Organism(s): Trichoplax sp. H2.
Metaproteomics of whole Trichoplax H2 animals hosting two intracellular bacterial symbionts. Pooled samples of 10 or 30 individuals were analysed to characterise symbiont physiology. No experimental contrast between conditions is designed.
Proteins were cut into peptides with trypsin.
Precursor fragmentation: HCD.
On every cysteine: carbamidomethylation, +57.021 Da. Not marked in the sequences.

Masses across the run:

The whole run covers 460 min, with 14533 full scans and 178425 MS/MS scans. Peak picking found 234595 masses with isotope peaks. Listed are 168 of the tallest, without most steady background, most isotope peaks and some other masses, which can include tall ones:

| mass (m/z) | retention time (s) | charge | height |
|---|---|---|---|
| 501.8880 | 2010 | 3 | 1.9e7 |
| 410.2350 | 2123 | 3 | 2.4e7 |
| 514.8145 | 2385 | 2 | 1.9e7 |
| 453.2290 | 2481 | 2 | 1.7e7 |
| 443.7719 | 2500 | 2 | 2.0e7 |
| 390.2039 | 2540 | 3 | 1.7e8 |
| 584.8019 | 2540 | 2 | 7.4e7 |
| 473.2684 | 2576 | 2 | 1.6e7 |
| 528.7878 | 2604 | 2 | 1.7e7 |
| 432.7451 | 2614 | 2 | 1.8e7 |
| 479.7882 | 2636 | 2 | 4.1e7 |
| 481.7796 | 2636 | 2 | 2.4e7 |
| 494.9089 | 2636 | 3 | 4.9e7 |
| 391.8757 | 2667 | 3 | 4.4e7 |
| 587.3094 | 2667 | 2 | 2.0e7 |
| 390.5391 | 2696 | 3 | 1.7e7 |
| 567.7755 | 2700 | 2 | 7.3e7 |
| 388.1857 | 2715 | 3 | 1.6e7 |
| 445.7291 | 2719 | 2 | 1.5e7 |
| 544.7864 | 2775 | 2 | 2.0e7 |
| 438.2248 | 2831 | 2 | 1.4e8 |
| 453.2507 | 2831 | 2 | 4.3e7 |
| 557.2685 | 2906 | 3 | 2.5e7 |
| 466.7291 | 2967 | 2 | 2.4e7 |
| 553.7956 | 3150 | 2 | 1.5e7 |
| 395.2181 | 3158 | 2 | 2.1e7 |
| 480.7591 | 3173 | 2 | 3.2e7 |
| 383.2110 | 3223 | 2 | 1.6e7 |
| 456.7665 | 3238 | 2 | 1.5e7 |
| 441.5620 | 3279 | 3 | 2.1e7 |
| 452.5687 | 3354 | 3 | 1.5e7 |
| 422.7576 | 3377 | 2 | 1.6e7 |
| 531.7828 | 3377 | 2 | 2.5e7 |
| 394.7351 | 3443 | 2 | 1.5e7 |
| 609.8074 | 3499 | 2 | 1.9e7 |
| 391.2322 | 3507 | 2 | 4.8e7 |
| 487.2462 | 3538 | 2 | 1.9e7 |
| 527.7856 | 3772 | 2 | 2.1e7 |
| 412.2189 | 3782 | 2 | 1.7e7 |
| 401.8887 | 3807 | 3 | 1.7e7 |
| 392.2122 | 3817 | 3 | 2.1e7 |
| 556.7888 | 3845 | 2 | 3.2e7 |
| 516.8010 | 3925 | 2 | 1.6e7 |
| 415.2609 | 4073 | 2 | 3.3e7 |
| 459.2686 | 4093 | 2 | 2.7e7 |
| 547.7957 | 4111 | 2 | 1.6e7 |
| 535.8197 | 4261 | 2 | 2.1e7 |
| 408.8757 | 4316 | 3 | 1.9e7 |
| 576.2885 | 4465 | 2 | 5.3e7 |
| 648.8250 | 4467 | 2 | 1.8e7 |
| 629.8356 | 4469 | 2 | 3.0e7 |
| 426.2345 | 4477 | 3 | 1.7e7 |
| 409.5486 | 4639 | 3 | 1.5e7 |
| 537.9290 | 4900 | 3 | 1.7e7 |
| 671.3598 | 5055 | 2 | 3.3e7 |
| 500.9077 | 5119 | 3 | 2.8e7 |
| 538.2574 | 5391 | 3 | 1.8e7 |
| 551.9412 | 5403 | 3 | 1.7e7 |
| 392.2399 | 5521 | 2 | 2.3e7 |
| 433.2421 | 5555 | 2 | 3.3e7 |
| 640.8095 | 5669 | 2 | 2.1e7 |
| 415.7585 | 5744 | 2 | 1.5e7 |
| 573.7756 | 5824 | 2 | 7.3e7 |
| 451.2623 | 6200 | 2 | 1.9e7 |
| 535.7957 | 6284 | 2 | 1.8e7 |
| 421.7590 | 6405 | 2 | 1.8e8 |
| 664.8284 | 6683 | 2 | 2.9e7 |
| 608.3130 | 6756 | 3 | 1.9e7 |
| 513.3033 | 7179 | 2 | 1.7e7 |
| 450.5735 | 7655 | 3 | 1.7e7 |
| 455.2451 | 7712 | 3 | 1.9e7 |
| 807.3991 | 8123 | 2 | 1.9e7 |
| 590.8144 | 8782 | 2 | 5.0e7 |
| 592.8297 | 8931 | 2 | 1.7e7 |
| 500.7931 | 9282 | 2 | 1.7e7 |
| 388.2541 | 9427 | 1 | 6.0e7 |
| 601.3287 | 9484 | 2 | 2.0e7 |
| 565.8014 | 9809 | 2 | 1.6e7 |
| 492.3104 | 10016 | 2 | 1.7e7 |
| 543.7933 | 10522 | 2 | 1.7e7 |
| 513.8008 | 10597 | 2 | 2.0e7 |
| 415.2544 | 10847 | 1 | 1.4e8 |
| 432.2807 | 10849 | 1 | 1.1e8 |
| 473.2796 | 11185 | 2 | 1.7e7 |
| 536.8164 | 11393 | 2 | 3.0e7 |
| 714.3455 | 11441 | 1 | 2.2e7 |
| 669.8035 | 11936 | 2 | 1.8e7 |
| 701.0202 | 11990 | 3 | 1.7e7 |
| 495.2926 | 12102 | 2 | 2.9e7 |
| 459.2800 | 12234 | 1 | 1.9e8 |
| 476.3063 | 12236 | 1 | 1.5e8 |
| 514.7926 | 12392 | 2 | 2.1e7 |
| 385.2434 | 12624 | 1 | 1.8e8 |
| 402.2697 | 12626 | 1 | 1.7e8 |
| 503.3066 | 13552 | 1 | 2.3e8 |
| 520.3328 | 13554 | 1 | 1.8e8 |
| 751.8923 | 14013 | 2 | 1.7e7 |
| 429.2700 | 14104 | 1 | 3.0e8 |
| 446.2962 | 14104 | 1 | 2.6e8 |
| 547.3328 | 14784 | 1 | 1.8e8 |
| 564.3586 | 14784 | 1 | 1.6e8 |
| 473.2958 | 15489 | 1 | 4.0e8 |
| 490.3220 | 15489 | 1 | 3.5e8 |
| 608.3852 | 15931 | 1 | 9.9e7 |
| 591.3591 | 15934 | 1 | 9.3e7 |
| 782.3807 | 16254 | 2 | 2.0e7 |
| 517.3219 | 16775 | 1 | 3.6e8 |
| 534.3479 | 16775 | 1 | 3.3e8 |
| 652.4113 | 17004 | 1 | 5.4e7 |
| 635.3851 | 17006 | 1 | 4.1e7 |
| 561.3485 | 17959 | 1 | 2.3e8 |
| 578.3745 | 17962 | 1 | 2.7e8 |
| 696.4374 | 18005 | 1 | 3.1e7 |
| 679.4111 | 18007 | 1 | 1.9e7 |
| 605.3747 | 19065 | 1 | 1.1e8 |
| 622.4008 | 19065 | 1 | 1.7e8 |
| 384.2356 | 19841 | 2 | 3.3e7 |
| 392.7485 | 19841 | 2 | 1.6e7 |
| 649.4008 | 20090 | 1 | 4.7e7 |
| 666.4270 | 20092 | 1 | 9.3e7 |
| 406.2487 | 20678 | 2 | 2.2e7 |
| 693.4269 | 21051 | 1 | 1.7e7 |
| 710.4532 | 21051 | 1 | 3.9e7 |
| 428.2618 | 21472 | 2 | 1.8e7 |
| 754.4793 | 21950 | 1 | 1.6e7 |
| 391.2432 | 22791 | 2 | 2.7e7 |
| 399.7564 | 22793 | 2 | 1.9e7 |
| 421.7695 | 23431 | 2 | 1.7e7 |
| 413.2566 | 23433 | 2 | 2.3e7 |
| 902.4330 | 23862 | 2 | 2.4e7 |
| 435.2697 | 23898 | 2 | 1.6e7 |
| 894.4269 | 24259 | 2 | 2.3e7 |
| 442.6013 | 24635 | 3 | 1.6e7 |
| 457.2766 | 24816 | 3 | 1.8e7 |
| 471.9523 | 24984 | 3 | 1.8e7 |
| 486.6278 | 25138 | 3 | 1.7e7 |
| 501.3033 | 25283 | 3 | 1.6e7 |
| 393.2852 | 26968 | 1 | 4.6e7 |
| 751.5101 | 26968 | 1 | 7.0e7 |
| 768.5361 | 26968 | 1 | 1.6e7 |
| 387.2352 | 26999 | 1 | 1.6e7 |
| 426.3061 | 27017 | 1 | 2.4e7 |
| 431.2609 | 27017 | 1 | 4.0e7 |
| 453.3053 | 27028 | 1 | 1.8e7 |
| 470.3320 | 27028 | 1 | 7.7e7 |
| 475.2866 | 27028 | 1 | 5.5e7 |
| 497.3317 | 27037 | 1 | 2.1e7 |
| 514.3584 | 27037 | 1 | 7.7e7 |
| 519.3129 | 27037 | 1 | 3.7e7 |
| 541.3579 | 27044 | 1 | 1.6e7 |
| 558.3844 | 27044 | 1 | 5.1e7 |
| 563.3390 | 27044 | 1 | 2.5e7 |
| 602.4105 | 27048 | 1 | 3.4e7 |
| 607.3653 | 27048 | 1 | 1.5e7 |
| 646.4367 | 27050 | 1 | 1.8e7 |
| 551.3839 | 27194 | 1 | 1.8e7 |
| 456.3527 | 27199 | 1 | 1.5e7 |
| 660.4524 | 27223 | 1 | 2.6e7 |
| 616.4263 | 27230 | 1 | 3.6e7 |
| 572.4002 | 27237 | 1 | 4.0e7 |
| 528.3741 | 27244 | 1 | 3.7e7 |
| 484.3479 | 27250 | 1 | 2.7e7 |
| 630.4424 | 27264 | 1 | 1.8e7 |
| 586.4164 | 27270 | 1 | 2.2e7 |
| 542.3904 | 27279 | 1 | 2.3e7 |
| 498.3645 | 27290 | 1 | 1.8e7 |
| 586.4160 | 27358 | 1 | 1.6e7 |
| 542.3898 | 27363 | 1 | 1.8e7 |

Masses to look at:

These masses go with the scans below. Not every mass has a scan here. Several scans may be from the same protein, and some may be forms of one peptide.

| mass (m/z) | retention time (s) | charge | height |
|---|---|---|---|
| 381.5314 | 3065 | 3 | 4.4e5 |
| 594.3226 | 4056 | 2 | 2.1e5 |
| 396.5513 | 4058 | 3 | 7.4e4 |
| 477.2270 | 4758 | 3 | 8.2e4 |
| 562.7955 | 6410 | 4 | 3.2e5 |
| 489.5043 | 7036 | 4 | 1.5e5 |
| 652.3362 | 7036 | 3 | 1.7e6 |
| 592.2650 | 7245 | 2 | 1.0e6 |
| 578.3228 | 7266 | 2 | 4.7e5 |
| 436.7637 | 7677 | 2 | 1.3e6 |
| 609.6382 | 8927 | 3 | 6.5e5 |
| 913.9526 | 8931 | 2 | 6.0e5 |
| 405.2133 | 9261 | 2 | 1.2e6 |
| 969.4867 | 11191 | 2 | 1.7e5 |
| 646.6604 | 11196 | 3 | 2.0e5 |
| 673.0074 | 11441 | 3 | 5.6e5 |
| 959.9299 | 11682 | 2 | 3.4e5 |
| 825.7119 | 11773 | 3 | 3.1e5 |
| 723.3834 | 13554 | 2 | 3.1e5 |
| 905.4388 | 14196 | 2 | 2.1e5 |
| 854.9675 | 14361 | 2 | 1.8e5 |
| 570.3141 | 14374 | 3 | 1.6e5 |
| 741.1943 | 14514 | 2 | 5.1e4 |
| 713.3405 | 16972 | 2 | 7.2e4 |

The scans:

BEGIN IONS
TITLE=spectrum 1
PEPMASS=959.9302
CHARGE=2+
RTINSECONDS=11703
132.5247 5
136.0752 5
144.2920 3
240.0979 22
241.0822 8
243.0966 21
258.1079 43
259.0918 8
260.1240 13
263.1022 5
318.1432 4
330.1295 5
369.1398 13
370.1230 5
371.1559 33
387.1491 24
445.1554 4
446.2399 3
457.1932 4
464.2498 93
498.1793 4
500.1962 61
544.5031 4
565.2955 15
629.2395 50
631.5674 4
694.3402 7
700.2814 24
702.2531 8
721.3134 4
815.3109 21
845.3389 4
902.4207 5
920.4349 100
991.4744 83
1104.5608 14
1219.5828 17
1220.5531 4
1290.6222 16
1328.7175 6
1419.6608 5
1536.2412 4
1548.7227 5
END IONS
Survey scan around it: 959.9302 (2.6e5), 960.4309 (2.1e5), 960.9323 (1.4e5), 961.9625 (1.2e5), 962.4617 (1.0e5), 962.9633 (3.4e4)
Peak assignments:
464.25 y4
565.30 y5
694.34 y6
920.43 y8
991.47 y9
1104.56 y10
1219.58 y11
1290.62 y12
1419.66 y13
1548.72 y14
243.10 b2
371.16 b3
500.20 b4
629.24 b5
700.28 b6
815.31 b7
446.24 y4-H2O
902.42 y8-H2O
240.10 int. EQ-H2O
241.08 int. EE-H2O
258.11 int. EQ
259.09 int. EE
318.14 int. PGY
330.13 int. EEA
369.14 int. EQE-H2O
387.15 int. EQE
445.16 int. EEAD
457.19 int. PEET
136.08 imm. Y
Suggested sequence: [Acetyl]-AEQEEADIAPEETPGYK (99%)
Source protein: Rho GDP-dissociation inhibitor 3 (TRIADDRAFT_63598, B3RMN3, Trichoplax adhaerens)

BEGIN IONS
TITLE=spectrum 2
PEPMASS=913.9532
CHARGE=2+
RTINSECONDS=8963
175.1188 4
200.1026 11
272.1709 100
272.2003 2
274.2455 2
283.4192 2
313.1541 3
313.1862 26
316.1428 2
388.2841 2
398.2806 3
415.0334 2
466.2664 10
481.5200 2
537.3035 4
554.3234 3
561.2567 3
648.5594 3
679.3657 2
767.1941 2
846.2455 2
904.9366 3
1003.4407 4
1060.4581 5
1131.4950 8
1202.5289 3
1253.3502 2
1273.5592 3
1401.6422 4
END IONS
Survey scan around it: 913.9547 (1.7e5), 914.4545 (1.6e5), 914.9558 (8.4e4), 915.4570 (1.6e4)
Peak assignments:
175.12 y1
272.17 y2
561.26 y5
1003.44 y10
1060.46 y11
1131.50 y12
1202.53 y13
1273.56 y14
1401.64 y16
200.10 b2
313.19 b3
554.32 b6
466.27 b5-NH3
537.30 b6-NH3
679.37 b8-NH3
904.94 precursor-H2O++
Suggested sequence: QALLGAAAAGGNVGDSSDPR (99%)
Source protein: Rho GDP-dissociation inhibitor 3 (TRIADDRAFT_63598, B3RMN3, Trichoplax adhaerens)

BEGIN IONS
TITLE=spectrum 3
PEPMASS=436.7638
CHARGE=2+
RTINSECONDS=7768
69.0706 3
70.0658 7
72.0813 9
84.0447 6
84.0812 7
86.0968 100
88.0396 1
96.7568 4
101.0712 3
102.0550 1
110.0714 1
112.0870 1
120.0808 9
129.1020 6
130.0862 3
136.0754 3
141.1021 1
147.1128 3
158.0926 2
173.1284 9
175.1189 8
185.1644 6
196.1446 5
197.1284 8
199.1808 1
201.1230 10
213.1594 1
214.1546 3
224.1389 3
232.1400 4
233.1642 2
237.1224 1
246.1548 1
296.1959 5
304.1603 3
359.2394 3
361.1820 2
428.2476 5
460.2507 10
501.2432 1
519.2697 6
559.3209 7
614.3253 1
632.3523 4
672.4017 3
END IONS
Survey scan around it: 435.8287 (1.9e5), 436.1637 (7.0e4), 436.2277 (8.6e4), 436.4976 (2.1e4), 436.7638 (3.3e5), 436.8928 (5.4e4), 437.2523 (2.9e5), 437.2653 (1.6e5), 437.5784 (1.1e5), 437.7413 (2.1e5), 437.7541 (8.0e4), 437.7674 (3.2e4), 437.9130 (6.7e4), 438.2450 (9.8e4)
Peak assignments:
175.12 y1
232.14 y2
361.18 y3
460.25 y4
559.32 y5
672.40 y6
201.12 b2
158.09 y1-NH3
296.20 b3-H2O
173.13 a2
428.25 precursor-NH3++
185.16 int. LV-CO
213.16 int. LV
72.08 imm. V
84.04 imm. E-H2O
86.10 imm. L/I
102.06 imm. E
112.09 imm. R-NH3
Suggested sequence: ISLVVEGR (99%)
Source protein: Rho GDP-dissociation inhibitor 3 (TRIADDRAFT_63598, B3RMN3, Trichoplax adhaerens)

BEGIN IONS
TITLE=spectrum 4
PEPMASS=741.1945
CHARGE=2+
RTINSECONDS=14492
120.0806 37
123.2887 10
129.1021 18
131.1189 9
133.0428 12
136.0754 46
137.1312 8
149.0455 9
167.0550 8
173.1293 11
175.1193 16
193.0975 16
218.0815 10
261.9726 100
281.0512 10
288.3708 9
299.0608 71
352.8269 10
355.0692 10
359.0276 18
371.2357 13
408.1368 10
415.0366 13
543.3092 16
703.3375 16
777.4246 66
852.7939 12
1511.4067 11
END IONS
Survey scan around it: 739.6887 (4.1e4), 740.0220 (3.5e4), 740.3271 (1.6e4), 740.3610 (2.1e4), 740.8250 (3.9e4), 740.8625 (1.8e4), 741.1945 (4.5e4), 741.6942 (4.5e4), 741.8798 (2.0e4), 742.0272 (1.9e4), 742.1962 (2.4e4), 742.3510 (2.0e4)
Peak assignments: none
Suggested sequence: not identified

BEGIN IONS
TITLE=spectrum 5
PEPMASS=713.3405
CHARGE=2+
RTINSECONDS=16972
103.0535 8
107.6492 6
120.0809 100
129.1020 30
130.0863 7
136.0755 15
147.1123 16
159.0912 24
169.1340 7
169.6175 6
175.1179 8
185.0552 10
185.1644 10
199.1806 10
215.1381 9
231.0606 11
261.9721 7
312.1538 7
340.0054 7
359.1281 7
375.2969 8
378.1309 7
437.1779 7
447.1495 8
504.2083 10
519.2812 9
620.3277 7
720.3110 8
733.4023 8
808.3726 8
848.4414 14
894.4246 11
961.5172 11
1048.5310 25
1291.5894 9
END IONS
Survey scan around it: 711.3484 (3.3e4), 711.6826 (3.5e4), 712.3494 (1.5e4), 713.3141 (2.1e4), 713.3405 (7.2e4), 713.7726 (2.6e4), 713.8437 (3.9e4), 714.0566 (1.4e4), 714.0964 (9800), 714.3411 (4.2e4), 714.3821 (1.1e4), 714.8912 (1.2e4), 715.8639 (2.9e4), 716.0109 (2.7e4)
Peak assignments:
147.11 y1
519.28 y5
620.33 y6
733.40 y7
848.44 y8
961.52 y9
231.06 b2
378.13 b3
129.10 y1-H2O
130.09 y1-NH3
447.15 b4-H2O
215.14 int. LT
120.08 imm. F
Suggested sequence: DDFSLDLTGDISK (99%)
Source protein: Rho GDP-dissociation inhibitor 3 (TRIADDRAFT_63598, B3RMN3, Trichoplax adhaerens)

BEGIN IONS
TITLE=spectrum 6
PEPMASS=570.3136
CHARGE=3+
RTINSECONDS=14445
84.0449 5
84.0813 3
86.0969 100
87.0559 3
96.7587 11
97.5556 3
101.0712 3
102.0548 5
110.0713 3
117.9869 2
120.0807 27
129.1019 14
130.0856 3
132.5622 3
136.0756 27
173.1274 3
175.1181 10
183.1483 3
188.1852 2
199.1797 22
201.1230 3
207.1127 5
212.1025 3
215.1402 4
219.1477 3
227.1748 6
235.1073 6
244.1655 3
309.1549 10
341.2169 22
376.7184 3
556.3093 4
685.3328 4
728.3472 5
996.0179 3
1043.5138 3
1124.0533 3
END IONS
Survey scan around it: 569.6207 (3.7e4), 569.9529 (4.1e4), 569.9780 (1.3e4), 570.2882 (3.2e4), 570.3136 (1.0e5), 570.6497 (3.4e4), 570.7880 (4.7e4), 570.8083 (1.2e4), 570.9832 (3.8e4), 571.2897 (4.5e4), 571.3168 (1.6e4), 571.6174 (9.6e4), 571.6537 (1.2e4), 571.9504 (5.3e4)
Peak assignments:
244.17 y2
341.22 y3
556.31 y6
728.35 y8
685.33 y14++
227.17 b2
129.10 y1-H2O
130.09 y1-NH3
1043.51 y11-H2O
199.18 a2
212.10 int. PN
309.15 int. PPN
84.08 imm. K-NH3
86.10 imm. L/I
87.06 imm. N
136.08 imm. Y
Suggested sequence: LIIPPNLGYGDSGAPPK (90%)
Source protein: peptidylprolyl isomerase (TRIADDRAFT_63310, B3S0R8, Trichoplax adhaerens)

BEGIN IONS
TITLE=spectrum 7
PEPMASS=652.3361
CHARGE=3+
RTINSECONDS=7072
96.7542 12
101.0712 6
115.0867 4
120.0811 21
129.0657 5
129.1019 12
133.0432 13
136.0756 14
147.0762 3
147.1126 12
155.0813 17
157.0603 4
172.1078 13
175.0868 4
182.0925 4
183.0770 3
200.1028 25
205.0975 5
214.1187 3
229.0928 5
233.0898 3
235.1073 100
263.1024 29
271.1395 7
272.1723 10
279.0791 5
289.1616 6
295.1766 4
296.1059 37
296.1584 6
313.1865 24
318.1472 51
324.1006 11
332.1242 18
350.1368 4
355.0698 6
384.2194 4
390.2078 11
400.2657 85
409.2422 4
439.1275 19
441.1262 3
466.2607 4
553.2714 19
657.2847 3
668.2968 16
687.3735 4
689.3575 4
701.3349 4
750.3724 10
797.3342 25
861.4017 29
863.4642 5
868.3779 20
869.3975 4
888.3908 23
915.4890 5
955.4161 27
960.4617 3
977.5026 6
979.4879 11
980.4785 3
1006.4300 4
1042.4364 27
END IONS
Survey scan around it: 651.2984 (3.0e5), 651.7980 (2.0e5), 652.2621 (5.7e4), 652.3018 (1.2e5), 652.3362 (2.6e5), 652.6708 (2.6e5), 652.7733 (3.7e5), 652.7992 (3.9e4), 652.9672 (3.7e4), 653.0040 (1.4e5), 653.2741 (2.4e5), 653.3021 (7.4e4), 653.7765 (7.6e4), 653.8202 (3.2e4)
Compared with scan 2, the neutral mass is about 128.09 Da heavier. Shared peaks include that scan's b2 and b3. Shifted by that mass: that scan's y2 to 400.27 (y3 here), y5 to 689.36 (y6 here).
Peak assignments:
147.11 y1
400.27 y3
689.36 y6
861.40 y8
701.33 y15++
200.10 b2
313.19 b3
129.10 y1-H2O
182.09 b2-H2O
183.08 b2-NH3
295.18 b3-H2O
296.16 b3-NH3
409.24 b4-NH3
466.26 b5-NH3
863.46 b11-H2O
101.07 a1
172.11 a2
214.12 int. AAA
229.09 int. GGN
271.14 int. GNV
Suggested sequence: QALLGAAAAGGNVGDSSDPRK (90%)
Source protein: Rho GDP-dissociation inhibitor 3 (TRIADDRAFT_63598, B3RMN3, Trichoplax adhaerens)
Further peaks fit a co-eluting peptide: DFSSAEDYTGGR (2+, m/z 652.77): b2 263.10, y3 289.16, b3 350.14, y4 390.21, y5 553.27, y6 668.30, y8 868.38, y9 955.42, y10 1042.44

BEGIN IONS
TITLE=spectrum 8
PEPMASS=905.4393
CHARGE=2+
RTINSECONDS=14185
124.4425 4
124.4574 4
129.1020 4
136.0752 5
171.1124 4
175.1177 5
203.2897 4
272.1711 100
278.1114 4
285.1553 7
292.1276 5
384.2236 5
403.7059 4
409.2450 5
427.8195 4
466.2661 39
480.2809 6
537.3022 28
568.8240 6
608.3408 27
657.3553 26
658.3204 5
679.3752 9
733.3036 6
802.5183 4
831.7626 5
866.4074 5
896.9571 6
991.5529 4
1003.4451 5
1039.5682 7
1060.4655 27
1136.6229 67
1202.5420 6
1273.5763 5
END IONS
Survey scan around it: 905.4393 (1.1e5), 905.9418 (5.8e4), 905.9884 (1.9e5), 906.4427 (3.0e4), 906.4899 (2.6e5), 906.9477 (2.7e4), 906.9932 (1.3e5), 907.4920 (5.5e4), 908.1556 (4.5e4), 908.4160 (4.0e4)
Relative to scan 2, this peptide measures about 17.03 Da lighter. The peaks in common include scan 2's y1, y2, y10, y11, y13 and y14. Shifted by that mass: that scan's b6 to 537.30.
Peak assignments:
175.12 y1
272.17 y2
733.30 y7
1003.45 y10
1060.47 y11
1202.54 y13
1273.58 y14
409.25 b4
466.27 b5
537.30 b6
608.34 b7
679.38 b8
171.11 int. LG
285.16 int. AAAA
Suggested sequence: [Gln->pyro-Glu]-QALLGAAAAGGNVGDSSDPR (99%)
Source protein: Rho GDP-dissociation inhibitor 3 (TRIADDRAFT_63598, B3RMN3, Trichoplax adhaerens)

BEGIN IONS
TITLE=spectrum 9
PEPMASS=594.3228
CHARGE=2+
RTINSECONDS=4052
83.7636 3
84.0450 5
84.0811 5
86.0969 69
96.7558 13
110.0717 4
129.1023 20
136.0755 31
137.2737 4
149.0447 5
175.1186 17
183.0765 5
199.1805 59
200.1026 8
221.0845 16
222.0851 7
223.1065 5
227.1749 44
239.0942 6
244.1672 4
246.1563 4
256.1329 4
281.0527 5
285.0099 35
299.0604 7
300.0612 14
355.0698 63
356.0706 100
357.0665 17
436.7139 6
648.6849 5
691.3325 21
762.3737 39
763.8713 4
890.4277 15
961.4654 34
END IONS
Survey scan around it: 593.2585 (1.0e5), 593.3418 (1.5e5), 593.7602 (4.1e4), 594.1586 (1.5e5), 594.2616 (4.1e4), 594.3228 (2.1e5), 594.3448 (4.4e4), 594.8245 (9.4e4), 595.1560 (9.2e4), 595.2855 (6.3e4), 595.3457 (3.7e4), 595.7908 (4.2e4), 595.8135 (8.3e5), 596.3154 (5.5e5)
Peak assignments:
175.12 y1
691.33 y6
762.37 y7
890.43 y8
961.47 y9
227.17 b2
436.71 y8-H2O++
199.18 a2
200.10 int. AQ
84.05 imm. E-H2O
86.10 imm. L/I
Suggested sequence: ILAQATQEASR (99%)
Source protein: Uncharacterized protein (TRIADDRAFT_59511, B3S5L9, Trichoplax adhaerens)

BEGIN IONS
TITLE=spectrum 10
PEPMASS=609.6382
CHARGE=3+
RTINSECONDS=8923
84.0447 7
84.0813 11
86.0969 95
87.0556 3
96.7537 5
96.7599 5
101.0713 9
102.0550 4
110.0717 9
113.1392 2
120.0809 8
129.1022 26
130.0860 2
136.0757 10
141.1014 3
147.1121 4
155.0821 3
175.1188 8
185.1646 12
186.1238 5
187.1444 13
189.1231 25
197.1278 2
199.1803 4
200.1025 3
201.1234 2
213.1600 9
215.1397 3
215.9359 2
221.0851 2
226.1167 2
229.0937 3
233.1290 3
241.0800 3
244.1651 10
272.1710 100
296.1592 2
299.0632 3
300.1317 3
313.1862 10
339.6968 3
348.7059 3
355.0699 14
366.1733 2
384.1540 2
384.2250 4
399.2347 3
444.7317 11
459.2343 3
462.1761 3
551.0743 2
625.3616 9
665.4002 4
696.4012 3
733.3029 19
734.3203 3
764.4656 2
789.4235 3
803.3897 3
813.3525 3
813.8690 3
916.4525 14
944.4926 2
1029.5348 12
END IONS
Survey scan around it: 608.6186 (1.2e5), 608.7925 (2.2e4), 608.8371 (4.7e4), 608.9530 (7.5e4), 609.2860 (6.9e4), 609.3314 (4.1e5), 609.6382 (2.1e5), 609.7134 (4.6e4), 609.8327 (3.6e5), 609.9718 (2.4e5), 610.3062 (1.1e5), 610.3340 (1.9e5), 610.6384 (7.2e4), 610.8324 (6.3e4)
Same neutral mass as scan 2, at another charge. Recurring here: that scan's b2, b3, y1 and y2.
Peak assignments:
175.12 y1
272.17 y2
733.30 y7
200.10 b2
313.19 b3
625.36 b7
696.40 b8
296.16 b3-NH3
101.07 a1
229.09 int. GGN
300.13 int. AGGN
84.04 imm. Q-NH3
86.10 imm. L/I
87.06 imm. N
Suggested sequence: QALLGAAAAGGNVGDSSDPR (90%)
Source protein: Rho GDP-dissociation inhibitor 3 (TRIADDRAFT_63598, B3RMN3, Trichoplax adhaerens)

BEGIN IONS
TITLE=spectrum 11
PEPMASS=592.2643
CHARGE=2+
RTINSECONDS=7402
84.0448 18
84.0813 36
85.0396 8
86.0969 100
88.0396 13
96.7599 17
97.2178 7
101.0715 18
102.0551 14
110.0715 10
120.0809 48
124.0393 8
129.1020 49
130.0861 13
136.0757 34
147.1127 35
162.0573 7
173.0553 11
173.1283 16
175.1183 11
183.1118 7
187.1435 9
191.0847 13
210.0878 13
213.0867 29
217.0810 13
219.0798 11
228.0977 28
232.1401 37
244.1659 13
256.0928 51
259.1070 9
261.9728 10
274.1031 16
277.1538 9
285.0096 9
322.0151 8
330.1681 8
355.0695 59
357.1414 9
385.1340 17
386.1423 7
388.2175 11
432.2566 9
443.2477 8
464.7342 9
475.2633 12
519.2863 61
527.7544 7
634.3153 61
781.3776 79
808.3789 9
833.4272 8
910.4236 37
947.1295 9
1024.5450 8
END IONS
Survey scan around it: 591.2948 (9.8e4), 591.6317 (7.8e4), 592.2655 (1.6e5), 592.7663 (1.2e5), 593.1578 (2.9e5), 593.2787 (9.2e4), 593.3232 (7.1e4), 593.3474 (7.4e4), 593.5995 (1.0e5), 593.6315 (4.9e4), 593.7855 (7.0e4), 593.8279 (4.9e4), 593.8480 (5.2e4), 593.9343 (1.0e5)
Peak assignments:
175.12 y1
232.14 y2
432.26 y4
519.29 y5
634.32 y6
781.38 y7
910.42 y8
173.06 b2
274.10 b3
256.09 b3-H2O
385.13 b4-H2O
88.04 a1
84.04 imm. E-H2O
86.10 imm. L/I
102.06 imm. E
120.08 imm. F
Suggested sequence: DGTEFDSSIGR (99%)
Source protein: peptidylprolyl isomerase (TRIADDRAFT_63310, B3S0R8, Trichoplax adhaerens)

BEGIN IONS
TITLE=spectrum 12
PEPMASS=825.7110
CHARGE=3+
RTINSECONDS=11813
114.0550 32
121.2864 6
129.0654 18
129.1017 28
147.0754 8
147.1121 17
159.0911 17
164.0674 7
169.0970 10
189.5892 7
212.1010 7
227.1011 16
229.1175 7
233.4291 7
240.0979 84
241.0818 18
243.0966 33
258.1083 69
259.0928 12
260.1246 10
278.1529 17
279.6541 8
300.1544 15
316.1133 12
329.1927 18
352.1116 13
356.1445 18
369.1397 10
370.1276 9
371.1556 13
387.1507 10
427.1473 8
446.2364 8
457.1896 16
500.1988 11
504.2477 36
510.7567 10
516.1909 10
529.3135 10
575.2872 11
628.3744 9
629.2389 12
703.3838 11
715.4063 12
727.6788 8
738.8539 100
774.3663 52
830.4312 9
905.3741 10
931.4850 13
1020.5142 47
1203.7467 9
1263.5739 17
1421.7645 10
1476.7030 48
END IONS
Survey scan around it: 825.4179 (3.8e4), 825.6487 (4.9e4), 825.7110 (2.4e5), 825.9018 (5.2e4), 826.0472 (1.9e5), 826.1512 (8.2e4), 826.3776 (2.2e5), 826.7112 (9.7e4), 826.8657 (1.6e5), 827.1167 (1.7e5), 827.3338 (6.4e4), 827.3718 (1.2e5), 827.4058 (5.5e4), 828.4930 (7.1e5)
Compared with scan 1, this peptide measures about 556.27 Da heavier. The peaks in common include that scan's b2, b3, b4 and b5. Moved by the same mass: scan 1's y4 to 1020.51 (y9 here), y8 to 1476.70 (y13 here).
Peak assignments:
147.11 y1
278.15 y2
504.25 y4
575.29 y5
703.38 y6
1020.51 y9
510.76 y9++
1476.70 y13
738.85 y13++
774.37 y14++
114.06 b1
243.10 b2
371.16 b3
500.20 b4
629.24 b5
129.10 y1-H2O
169.10 int. AP
227.10 int. PE
229.12 int. DI
240.10 int. EQ-H2O
241.08 int. EE-H2O
258.11 int. EQ
259.09 int. EE
300.15 int. ADI
316.11 int. EAD
356.14 int. PEE
369.14 int. EQE-H2O
387.15 int. EQE
446.24 int. PGYK
457.19 int. PEET
516.19 int. EQEE
Suggested sequence: [Acetyl]-AEQEEADIAPEETPGYKAPEMK (99%)
Source protein: Rho GDP-dissociation inhibitor 3 (TRIADDRAFT_63598, B3RMN3, Trichoplax adhaerens)

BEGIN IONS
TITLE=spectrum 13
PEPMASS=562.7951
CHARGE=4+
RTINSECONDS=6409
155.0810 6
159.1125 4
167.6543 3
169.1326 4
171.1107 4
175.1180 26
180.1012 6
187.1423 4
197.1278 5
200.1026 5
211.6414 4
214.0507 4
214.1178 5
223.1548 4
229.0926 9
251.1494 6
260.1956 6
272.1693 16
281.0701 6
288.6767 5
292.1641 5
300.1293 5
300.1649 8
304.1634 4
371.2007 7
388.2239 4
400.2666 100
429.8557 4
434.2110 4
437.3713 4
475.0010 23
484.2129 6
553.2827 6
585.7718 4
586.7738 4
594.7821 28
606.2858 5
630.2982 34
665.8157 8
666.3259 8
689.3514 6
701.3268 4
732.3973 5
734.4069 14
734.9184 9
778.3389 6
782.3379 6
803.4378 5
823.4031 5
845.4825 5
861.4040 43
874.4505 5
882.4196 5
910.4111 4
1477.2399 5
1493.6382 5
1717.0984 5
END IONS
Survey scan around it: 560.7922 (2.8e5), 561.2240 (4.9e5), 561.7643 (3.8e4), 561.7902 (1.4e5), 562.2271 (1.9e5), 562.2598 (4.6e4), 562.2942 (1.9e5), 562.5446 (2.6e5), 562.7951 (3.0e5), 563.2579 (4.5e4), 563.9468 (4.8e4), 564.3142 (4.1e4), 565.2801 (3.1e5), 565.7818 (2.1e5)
Peak assignments:
400.27 y3
689.35 y6
861.40 y8
594.78 y12++
630.30 y13++
665.82 y14++
701.33 y15++
292.16 b2
845.48 b8
585.77 y12-H2O++
171.11 int. LG
200.10 int. QA
214.12 int. NV
229.09 int. GGN
300.13 int. AGGN
Suggested sequence: YKQALLGAAAAGGNVGDSSDPRK isolated at M+2 (90%)
Source protein: Rho GDP-dissociation inhibitor 3 (TRIADDRAFT_63598, B3RMN3, Trichoplax adhaerens)

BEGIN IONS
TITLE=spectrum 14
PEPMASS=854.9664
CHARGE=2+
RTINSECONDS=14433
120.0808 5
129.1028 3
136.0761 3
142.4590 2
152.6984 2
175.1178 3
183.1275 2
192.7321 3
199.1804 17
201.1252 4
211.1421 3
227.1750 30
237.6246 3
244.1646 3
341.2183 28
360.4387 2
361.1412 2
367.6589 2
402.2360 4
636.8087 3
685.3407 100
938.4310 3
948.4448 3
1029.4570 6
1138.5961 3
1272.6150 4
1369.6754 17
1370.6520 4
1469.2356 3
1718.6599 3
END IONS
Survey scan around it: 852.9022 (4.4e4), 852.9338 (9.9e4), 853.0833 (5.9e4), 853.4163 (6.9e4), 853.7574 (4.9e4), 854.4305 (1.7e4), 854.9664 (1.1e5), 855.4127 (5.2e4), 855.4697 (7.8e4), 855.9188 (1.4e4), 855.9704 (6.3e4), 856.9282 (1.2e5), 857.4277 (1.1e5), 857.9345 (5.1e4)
Same neutral mass as scan 6, in a different charge state and at about the same time. The peaks in common include that scan's b2, y2, y3 and y14++.
Peak assignments:
244.16 y2
341.22 y3
948.44 y10
1272.62 y13
636.81 y13++
1369.68 y14
685.34 y14++
227.18 b2
129.10 y1-H2O
199.18 a2
211.14 int. IP
136.08 imm. Y
Suggested sequence: LIIPPNLGYGDSGAPPK (90%)
Source protein: peptidylprolyl isomerase (TRIADDRAFT_63310, B3S0R8, Trichoplax adhaerens)

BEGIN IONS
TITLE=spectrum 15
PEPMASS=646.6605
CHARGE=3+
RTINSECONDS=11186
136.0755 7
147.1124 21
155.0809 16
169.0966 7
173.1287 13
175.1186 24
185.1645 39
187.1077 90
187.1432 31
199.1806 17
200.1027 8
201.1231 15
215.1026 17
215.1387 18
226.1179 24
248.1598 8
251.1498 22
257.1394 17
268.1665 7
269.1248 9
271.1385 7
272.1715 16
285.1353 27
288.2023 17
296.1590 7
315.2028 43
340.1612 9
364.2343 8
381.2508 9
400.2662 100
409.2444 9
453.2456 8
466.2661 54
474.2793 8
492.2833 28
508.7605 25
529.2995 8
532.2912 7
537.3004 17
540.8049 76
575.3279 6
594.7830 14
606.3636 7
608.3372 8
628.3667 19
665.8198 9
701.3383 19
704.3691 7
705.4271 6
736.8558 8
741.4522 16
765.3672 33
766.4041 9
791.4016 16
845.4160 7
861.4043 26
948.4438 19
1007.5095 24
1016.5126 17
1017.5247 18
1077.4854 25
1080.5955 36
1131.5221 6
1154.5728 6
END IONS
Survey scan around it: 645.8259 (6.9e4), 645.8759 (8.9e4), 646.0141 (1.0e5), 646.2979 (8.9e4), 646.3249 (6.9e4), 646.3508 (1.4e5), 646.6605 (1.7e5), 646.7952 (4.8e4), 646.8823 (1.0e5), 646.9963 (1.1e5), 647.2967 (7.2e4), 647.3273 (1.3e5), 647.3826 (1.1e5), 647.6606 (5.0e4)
Relative to scan 7, this peptide measures about 17.03 Da lighter. Shared peaks include that scan's y1, y3, y8 and y15++. Shifted by that mass: scan 7's b3 to 296.16.
Peak assignments:
147.11 y1
400.27 y3
861.40 y8
594.78 y12++
665.82 y14++
701.34 y15++
736.86 y16++
765.37 y17++
296.16 b3
409.24 b4
466.27 b5
537.30 b6
608.34 b7
155.08 a2
268.17 a3
381.25 a4
200.10 int. GAA
271.14 int. GNV
Suggested sequence: [Gln->pyro-Glu]-QALLGAAAAGGNVGDSSDPRK (99%)
Source protein: Rho GDP-dissociation inhibitor 3 (TRIADDRAFT_63598, B3RMN3, Trichoplax adhaerens)
Further peaks fit a co-eluting peptide: LHIIEVGSAPQGNQPFTK (3+, m/z 646.01): y2 248.16, b2 251.15, b3 364.23, y4 492.28, b5 606.36, b6 705.43, y7 791.40, y9 1016.51

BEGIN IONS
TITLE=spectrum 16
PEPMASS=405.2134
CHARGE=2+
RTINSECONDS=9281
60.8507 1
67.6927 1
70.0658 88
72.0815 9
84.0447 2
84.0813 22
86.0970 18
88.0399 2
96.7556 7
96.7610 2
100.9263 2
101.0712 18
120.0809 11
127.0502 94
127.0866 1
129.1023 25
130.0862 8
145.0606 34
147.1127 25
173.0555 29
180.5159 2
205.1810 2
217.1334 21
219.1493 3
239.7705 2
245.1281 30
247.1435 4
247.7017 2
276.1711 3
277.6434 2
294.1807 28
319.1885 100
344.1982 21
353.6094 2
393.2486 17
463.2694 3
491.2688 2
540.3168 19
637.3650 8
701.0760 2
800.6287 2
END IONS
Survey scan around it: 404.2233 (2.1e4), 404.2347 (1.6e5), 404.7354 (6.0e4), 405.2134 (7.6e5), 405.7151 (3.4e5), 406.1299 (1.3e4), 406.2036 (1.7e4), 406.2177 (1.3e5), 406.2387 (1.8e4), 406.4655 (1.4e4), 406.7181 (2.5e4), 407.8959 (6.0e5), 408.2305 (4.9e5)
Peak assignments:
147.11 y1
294.18 y2
393.25 y3
540.32 y4
637.37 y5
319.19 y5++
173.06 b2
129.10 y1-H2O
130.09 y1-NH3
276.17 y2-H2O
145.06 a2
217.13 int. PF-CO
219.15 int. FV-CO
245.13 int. PF
247.14 int. FV
344.20 int. PFV
70.07 imm. P
72.08 imm. V
84.08 imm. K-NH3
88.04 imm. D
120.08 imm. F
Suggested sequence: GDPFVFK (99%)
Source protein: peptidylprolyl isomerase (TRIADDRAFT_63310, B3S0R8, Trichoplax adhaerens)

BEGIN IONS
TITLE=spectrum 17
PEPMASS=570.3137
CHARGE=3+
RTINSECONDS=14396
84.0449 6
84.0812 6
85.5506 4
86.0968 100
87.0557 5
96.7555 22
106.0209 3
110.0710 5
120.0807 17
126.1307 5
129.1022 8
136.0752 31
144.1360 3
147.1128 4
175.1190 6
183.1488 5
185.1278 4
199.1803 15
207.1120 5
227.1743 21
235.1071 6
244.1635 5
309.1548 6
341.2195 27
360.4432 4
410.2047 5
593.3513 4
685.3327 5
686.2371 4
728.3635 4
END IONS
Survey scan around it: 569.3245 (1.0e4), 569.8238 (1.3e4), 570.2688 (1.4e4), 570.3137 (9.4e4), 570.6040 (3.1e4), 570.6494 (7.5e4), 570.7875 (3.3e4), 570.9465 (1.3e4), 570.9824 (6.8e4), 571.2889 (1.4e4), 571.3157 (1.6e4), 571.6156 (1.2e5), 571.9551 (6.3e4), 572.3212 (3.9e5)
Same precursor as scan 6. The peaks in common include scan 6's b2, y2, y3, y8 and y14++.
Peak assignments:
147.11 y1
244.16 y2
341.22 y3
728.36 y8
685.33 y14++
227.17 b2
129.10 y1-H2O
199.18 a2
309.15 int. PPN
84.08 imm. K-NH3
86.10 imm. L/I
87.06 imm. N
136.08 imm. Y
Suggested sequence: LIIPPNLGYGDSGAPPK (90%)
Source protein: peptidylprolyl isomerase (TRIADDRAFT_63310, B3S0R8, Trichoplax adhaerens)

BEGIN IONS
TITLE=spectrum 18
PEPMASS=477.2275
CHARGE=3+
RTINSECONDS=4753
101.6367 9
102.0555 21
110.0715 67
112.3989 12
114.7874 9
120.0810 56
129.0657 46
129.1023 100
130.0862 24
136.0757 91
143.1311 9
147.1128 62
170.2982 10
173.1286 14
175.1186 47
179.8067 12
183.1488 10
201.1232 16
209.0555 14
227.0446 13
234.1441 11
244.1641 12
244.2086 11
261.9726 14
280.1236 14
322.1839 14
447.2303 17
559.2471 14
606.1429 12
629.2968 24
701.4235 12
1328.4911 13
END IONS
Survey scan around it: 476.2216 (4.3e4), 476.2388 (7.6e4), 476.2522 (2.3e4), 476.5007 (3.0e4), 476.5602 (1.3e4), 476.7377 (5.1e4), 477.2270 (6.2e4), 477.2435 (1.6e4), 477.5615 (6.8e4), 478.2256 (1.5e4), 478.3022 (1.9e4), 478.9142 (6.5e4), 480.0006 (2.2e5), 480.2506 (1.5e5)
Peak assignments: none
Suggested sequence: none found

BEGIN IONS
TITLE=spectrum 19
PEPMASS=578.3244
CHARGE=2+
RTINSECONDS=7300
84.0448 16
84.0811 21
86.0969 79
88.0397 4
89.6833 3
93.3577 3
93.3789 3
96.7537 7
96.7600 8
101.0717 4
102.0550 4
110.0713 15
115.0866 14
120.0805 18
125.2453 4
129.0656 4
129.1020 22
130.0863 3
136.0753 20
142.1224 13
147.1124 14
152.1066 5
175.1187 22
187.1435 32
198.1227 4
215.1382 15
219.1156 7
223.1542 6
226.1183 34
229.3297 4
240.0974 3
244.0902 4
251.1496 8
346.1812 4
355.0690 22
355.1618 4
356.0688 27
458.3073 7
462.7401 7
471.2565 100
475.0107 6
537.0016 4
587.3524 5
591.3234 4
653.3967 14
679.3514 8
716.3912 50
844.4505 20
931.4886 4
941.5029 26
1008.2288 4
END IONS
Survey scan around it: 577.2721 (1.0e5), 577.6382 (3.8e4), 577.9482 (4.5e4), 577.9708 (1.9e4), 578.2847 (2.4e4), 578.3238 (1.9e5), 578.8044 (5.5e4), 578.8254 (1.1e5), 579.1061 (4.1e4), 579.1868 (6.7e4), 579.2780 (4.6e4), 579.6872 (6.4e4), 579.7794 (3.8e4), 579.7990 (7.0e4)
Peak assignments:
175.12 y1
458.31 y4
587.35 y5
716.39 y6
844.45 y7
941.50 y8
471.26 y8++
215.14 b2
462.74 y8-NH3++
187.14 a2
198.12 int. PQ-CO
226.12 int. PQ
355.16 int. PQE
84.04 imm. E-H2O
86.10 imm. L/I
101.07 imm. Q
102.06 imm. E
Suggested sequence: LTPQEEAVLR (99%)
Source protein: OCIA domain-containing protein (TRIADDRAFT_51675, B3RKG8, Trichoplax adhaerens)

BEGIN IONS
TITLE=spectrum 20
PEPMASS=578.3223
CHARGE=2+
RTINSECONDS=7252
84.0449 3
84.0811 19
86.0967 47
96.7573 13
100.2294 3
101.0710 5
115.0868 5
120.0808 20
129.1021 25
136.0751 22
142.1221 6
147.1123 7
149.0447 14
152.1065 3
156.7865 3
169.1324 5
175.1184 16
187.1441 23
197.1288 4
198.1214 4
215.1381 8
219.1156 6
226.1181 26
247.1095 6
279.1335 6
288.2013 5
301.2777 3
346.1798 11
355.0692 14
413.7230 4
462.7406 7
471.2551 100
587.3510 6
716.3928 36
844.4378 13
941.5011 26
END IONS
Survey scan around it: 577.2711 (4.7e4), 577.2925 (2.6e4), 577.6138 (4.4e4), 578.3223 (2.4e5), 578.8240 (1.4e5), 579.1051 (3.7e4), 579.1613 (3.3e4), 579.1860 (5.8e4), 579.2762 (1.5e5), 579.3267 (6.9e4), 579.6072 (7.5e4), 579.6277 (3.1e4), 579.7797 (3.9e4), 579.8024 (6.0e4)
The same precursor as scan 19. Shared peaks include that scan's b2, y1, y5, y6, y8 and y8++.
Peak assignments:
175.12 y1
288.20 y2
587.35 y5
716.39 y6
941.50 y8
471.26 y8++
215.14 b2
413.72 y7-H2O++
462.74 y8-NH3++
197.13 b2-H2O
187.14 a2
198.12 int. PQ-CO
226.12 int. PQ
84.04 imm. E-H2O
86.10 imm. L/I
101.07 imm. Q
Suggested sequence: LTPQEEAVLR (99%)
Source protein: OCIA domain-containing protein (TRIADDRAFT_51675, B3RKG8, Trichoplax adhaerens)

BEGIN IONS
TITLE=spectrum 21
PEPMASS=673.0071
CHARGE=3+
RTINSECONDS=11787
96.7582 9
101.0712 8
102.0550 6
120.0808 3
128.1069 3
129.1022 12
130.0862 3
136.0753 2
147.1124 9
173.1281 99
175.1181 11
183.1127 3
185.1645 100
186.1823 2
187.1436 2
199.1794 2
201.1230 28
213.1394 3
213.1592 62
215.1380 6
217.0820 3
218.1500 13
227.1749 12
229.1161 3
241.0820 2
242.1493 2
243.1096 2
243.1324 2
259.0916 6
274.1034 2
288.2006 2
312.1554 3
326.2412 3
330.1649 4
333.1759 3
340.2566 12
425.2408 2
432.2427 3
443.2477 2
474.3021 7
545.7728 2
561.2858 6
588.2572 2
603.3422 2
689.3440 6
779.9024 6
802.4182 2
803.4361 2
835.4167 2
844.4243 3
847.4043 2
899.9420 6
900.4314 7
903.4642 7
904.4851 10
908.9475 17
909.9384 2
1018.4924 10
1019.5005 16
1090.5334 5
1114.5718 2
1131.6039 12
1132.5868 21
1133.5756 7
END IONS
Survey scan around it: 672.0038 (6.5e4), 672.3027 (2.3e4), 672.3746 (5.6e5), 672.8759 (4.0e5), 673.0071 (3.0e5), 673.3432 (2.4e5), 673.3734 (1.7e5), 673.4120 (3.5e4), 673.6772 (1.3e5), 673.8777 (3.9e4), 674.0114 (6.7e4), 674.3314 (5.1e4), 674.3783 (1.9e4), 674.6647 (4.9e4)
Peak assignments:
175.12 y1
474.30 y4
603.34 y5
847.40 y7
1090.53 y9
545.77 y9++
779.90 y13++
844.42 y14++
908.95 y15++
201.12 b2
330.16 b3
835.42 y14-H2O++
899.94 y15-H2O++
900.43 y15-NH3++
183.11 b2-H2O
312.16 b3-H2O
173.13 a2
101.07 imm. Q
102.06 imm. E
Suggested sequence: SIEEIQNLDKEDESLVR (99%)
Source protein: Rho GDP-dissociation inhibitor 3 (TRIADDRAFT_63598, B3RMN3, Trichoplax adhaerens)
Further peaks fit a co-eluting peptide: IVIDTLQEVDAK (2+, m/z 672.37): y1 147.11, b2 213.16, y2 218.15, b3 326.24, y3 333.18, y4 432.24, y5 561.29, y6 689.34

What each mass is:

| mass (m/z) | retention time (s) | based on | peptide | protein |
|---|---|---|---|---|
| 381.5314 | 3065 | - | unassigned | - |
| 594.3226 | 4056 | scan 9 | ILAQATQEASR | Uncharacterized protein (B3S5L9) |
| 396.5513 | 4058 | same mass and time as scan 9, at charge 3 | ILAQATQEASR | Uncharacterized protein (B3S5L9) |
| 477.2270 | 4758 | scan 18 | unassigned | - |
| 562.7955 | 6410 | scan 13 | YKQALLGAAAAGGNVGDSSDPRK isolated at M+2 | Rho GDP-dissociation inhibitor 3 (B3RMN3) |
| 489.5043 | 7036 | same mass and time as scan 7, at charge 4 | QALLGAAAAGGNVGDSSDPRK | Rho GDP-dissociation inhibitor 3 (B3RMN3) |
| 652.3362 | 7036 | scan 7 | QALLGAAAAGGNVGDSSDPRK | Rho GDP-dissociation inhibitor 3 (B3RMN3) |
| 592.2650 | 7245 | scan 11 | DGTEFDSSIGR | peptidylprolyl isomerase (B3S0R8) |
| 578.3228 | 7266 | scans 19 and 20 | LTPQEEAVLR | OCIA domain-containing protein (B3RKG8) |
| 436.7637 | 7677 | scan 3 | ISLVVEGR | Rho GDP-dissociation inhibitor 3 (B3RMN3) |
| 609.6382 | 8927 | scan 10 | QALLGAAAAGGNVGDSSDPR | Rho GDP-dissociation inhibitor 3 (B3RMN3) |
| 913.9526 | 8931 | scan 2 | QALLGAAAAGGNVGDSSDPR | Rho GDP-dissociation inhibitor 3 (B3RMN3) |
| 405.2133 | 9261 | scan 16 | GDPFVFK | peptidylprolyl isomerase (B3S0R8) |
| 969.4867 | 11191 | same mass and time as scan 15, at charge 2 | [Gln->pyro-Glu]-QALLGAAAAGGNVGDSSDPRK | Rho GDP-dissociation inhibitor 3 (B3RMN3) |
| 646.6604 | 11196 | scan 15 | [Gln->pyro-Glu]-QALLGAAAAGGNVGDSSDPRK | Rho GDP-dissociation inhibitor 3 (B3RMN3) |
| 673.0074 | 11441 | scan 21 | SIEEIQNLDKEDESLVR | Rho GDP-dissociation inhibitor 3 (B3RMN3) |
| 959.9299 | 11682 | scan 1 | [Acetyl]-AEQEEADIAPEETPGYK | Rho GDP-dissociation inhibitor 3 (B3RMN3) |
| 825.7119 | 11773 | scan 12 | [Acetyl]-AEQEEADIAPEETPGYKAPEMK | Rho GDP-dissociation inhibitor 3 (B3RMN3) |
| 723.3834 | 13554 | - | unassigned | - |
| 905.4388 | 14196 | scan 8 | [Gln->pyro-Glu]-QALLGAAAAGGNVGDSSDPR | Rho GDP-dissociation inhibitor 3 (B3RMN3) |
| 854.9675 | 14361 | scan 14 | LIIPPNLGYGDSGAPPK | peptidylprolyl isomerase (B3S0R8) |
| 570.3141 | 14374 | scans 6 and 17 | LIIPPNLGYGDSGAPPK | peptidylprolyl isomerase (B3S0R8) |
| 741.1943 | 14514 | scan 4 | unassigned | - |
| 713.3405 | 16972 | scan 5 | DDFSLDLTGDISK | Rho GDP-dissociation inhibitor 3 (B3RMN3) |

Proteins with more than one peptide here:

- Scans 1, 2, 3, 5, 7, 8, 10, 12, 13, 15 and 21: 8 peptides of Rho GDP-dissociation inhibitor 3 (TRIADDRAFT_63598, B3RMN3, Trichoplax adhaerens). These scans cover residues 2-63 and 69-89 of its 196 residues.
- Scans 6, 11, 14, 16 and 17: 3 peptides of peptidylprolyl isomerase (TRIADDRAFT_63310, B3S0R8, Trichoplax adhaerens). These scans cover residues 62-79 and 104-120 of its 142 residues.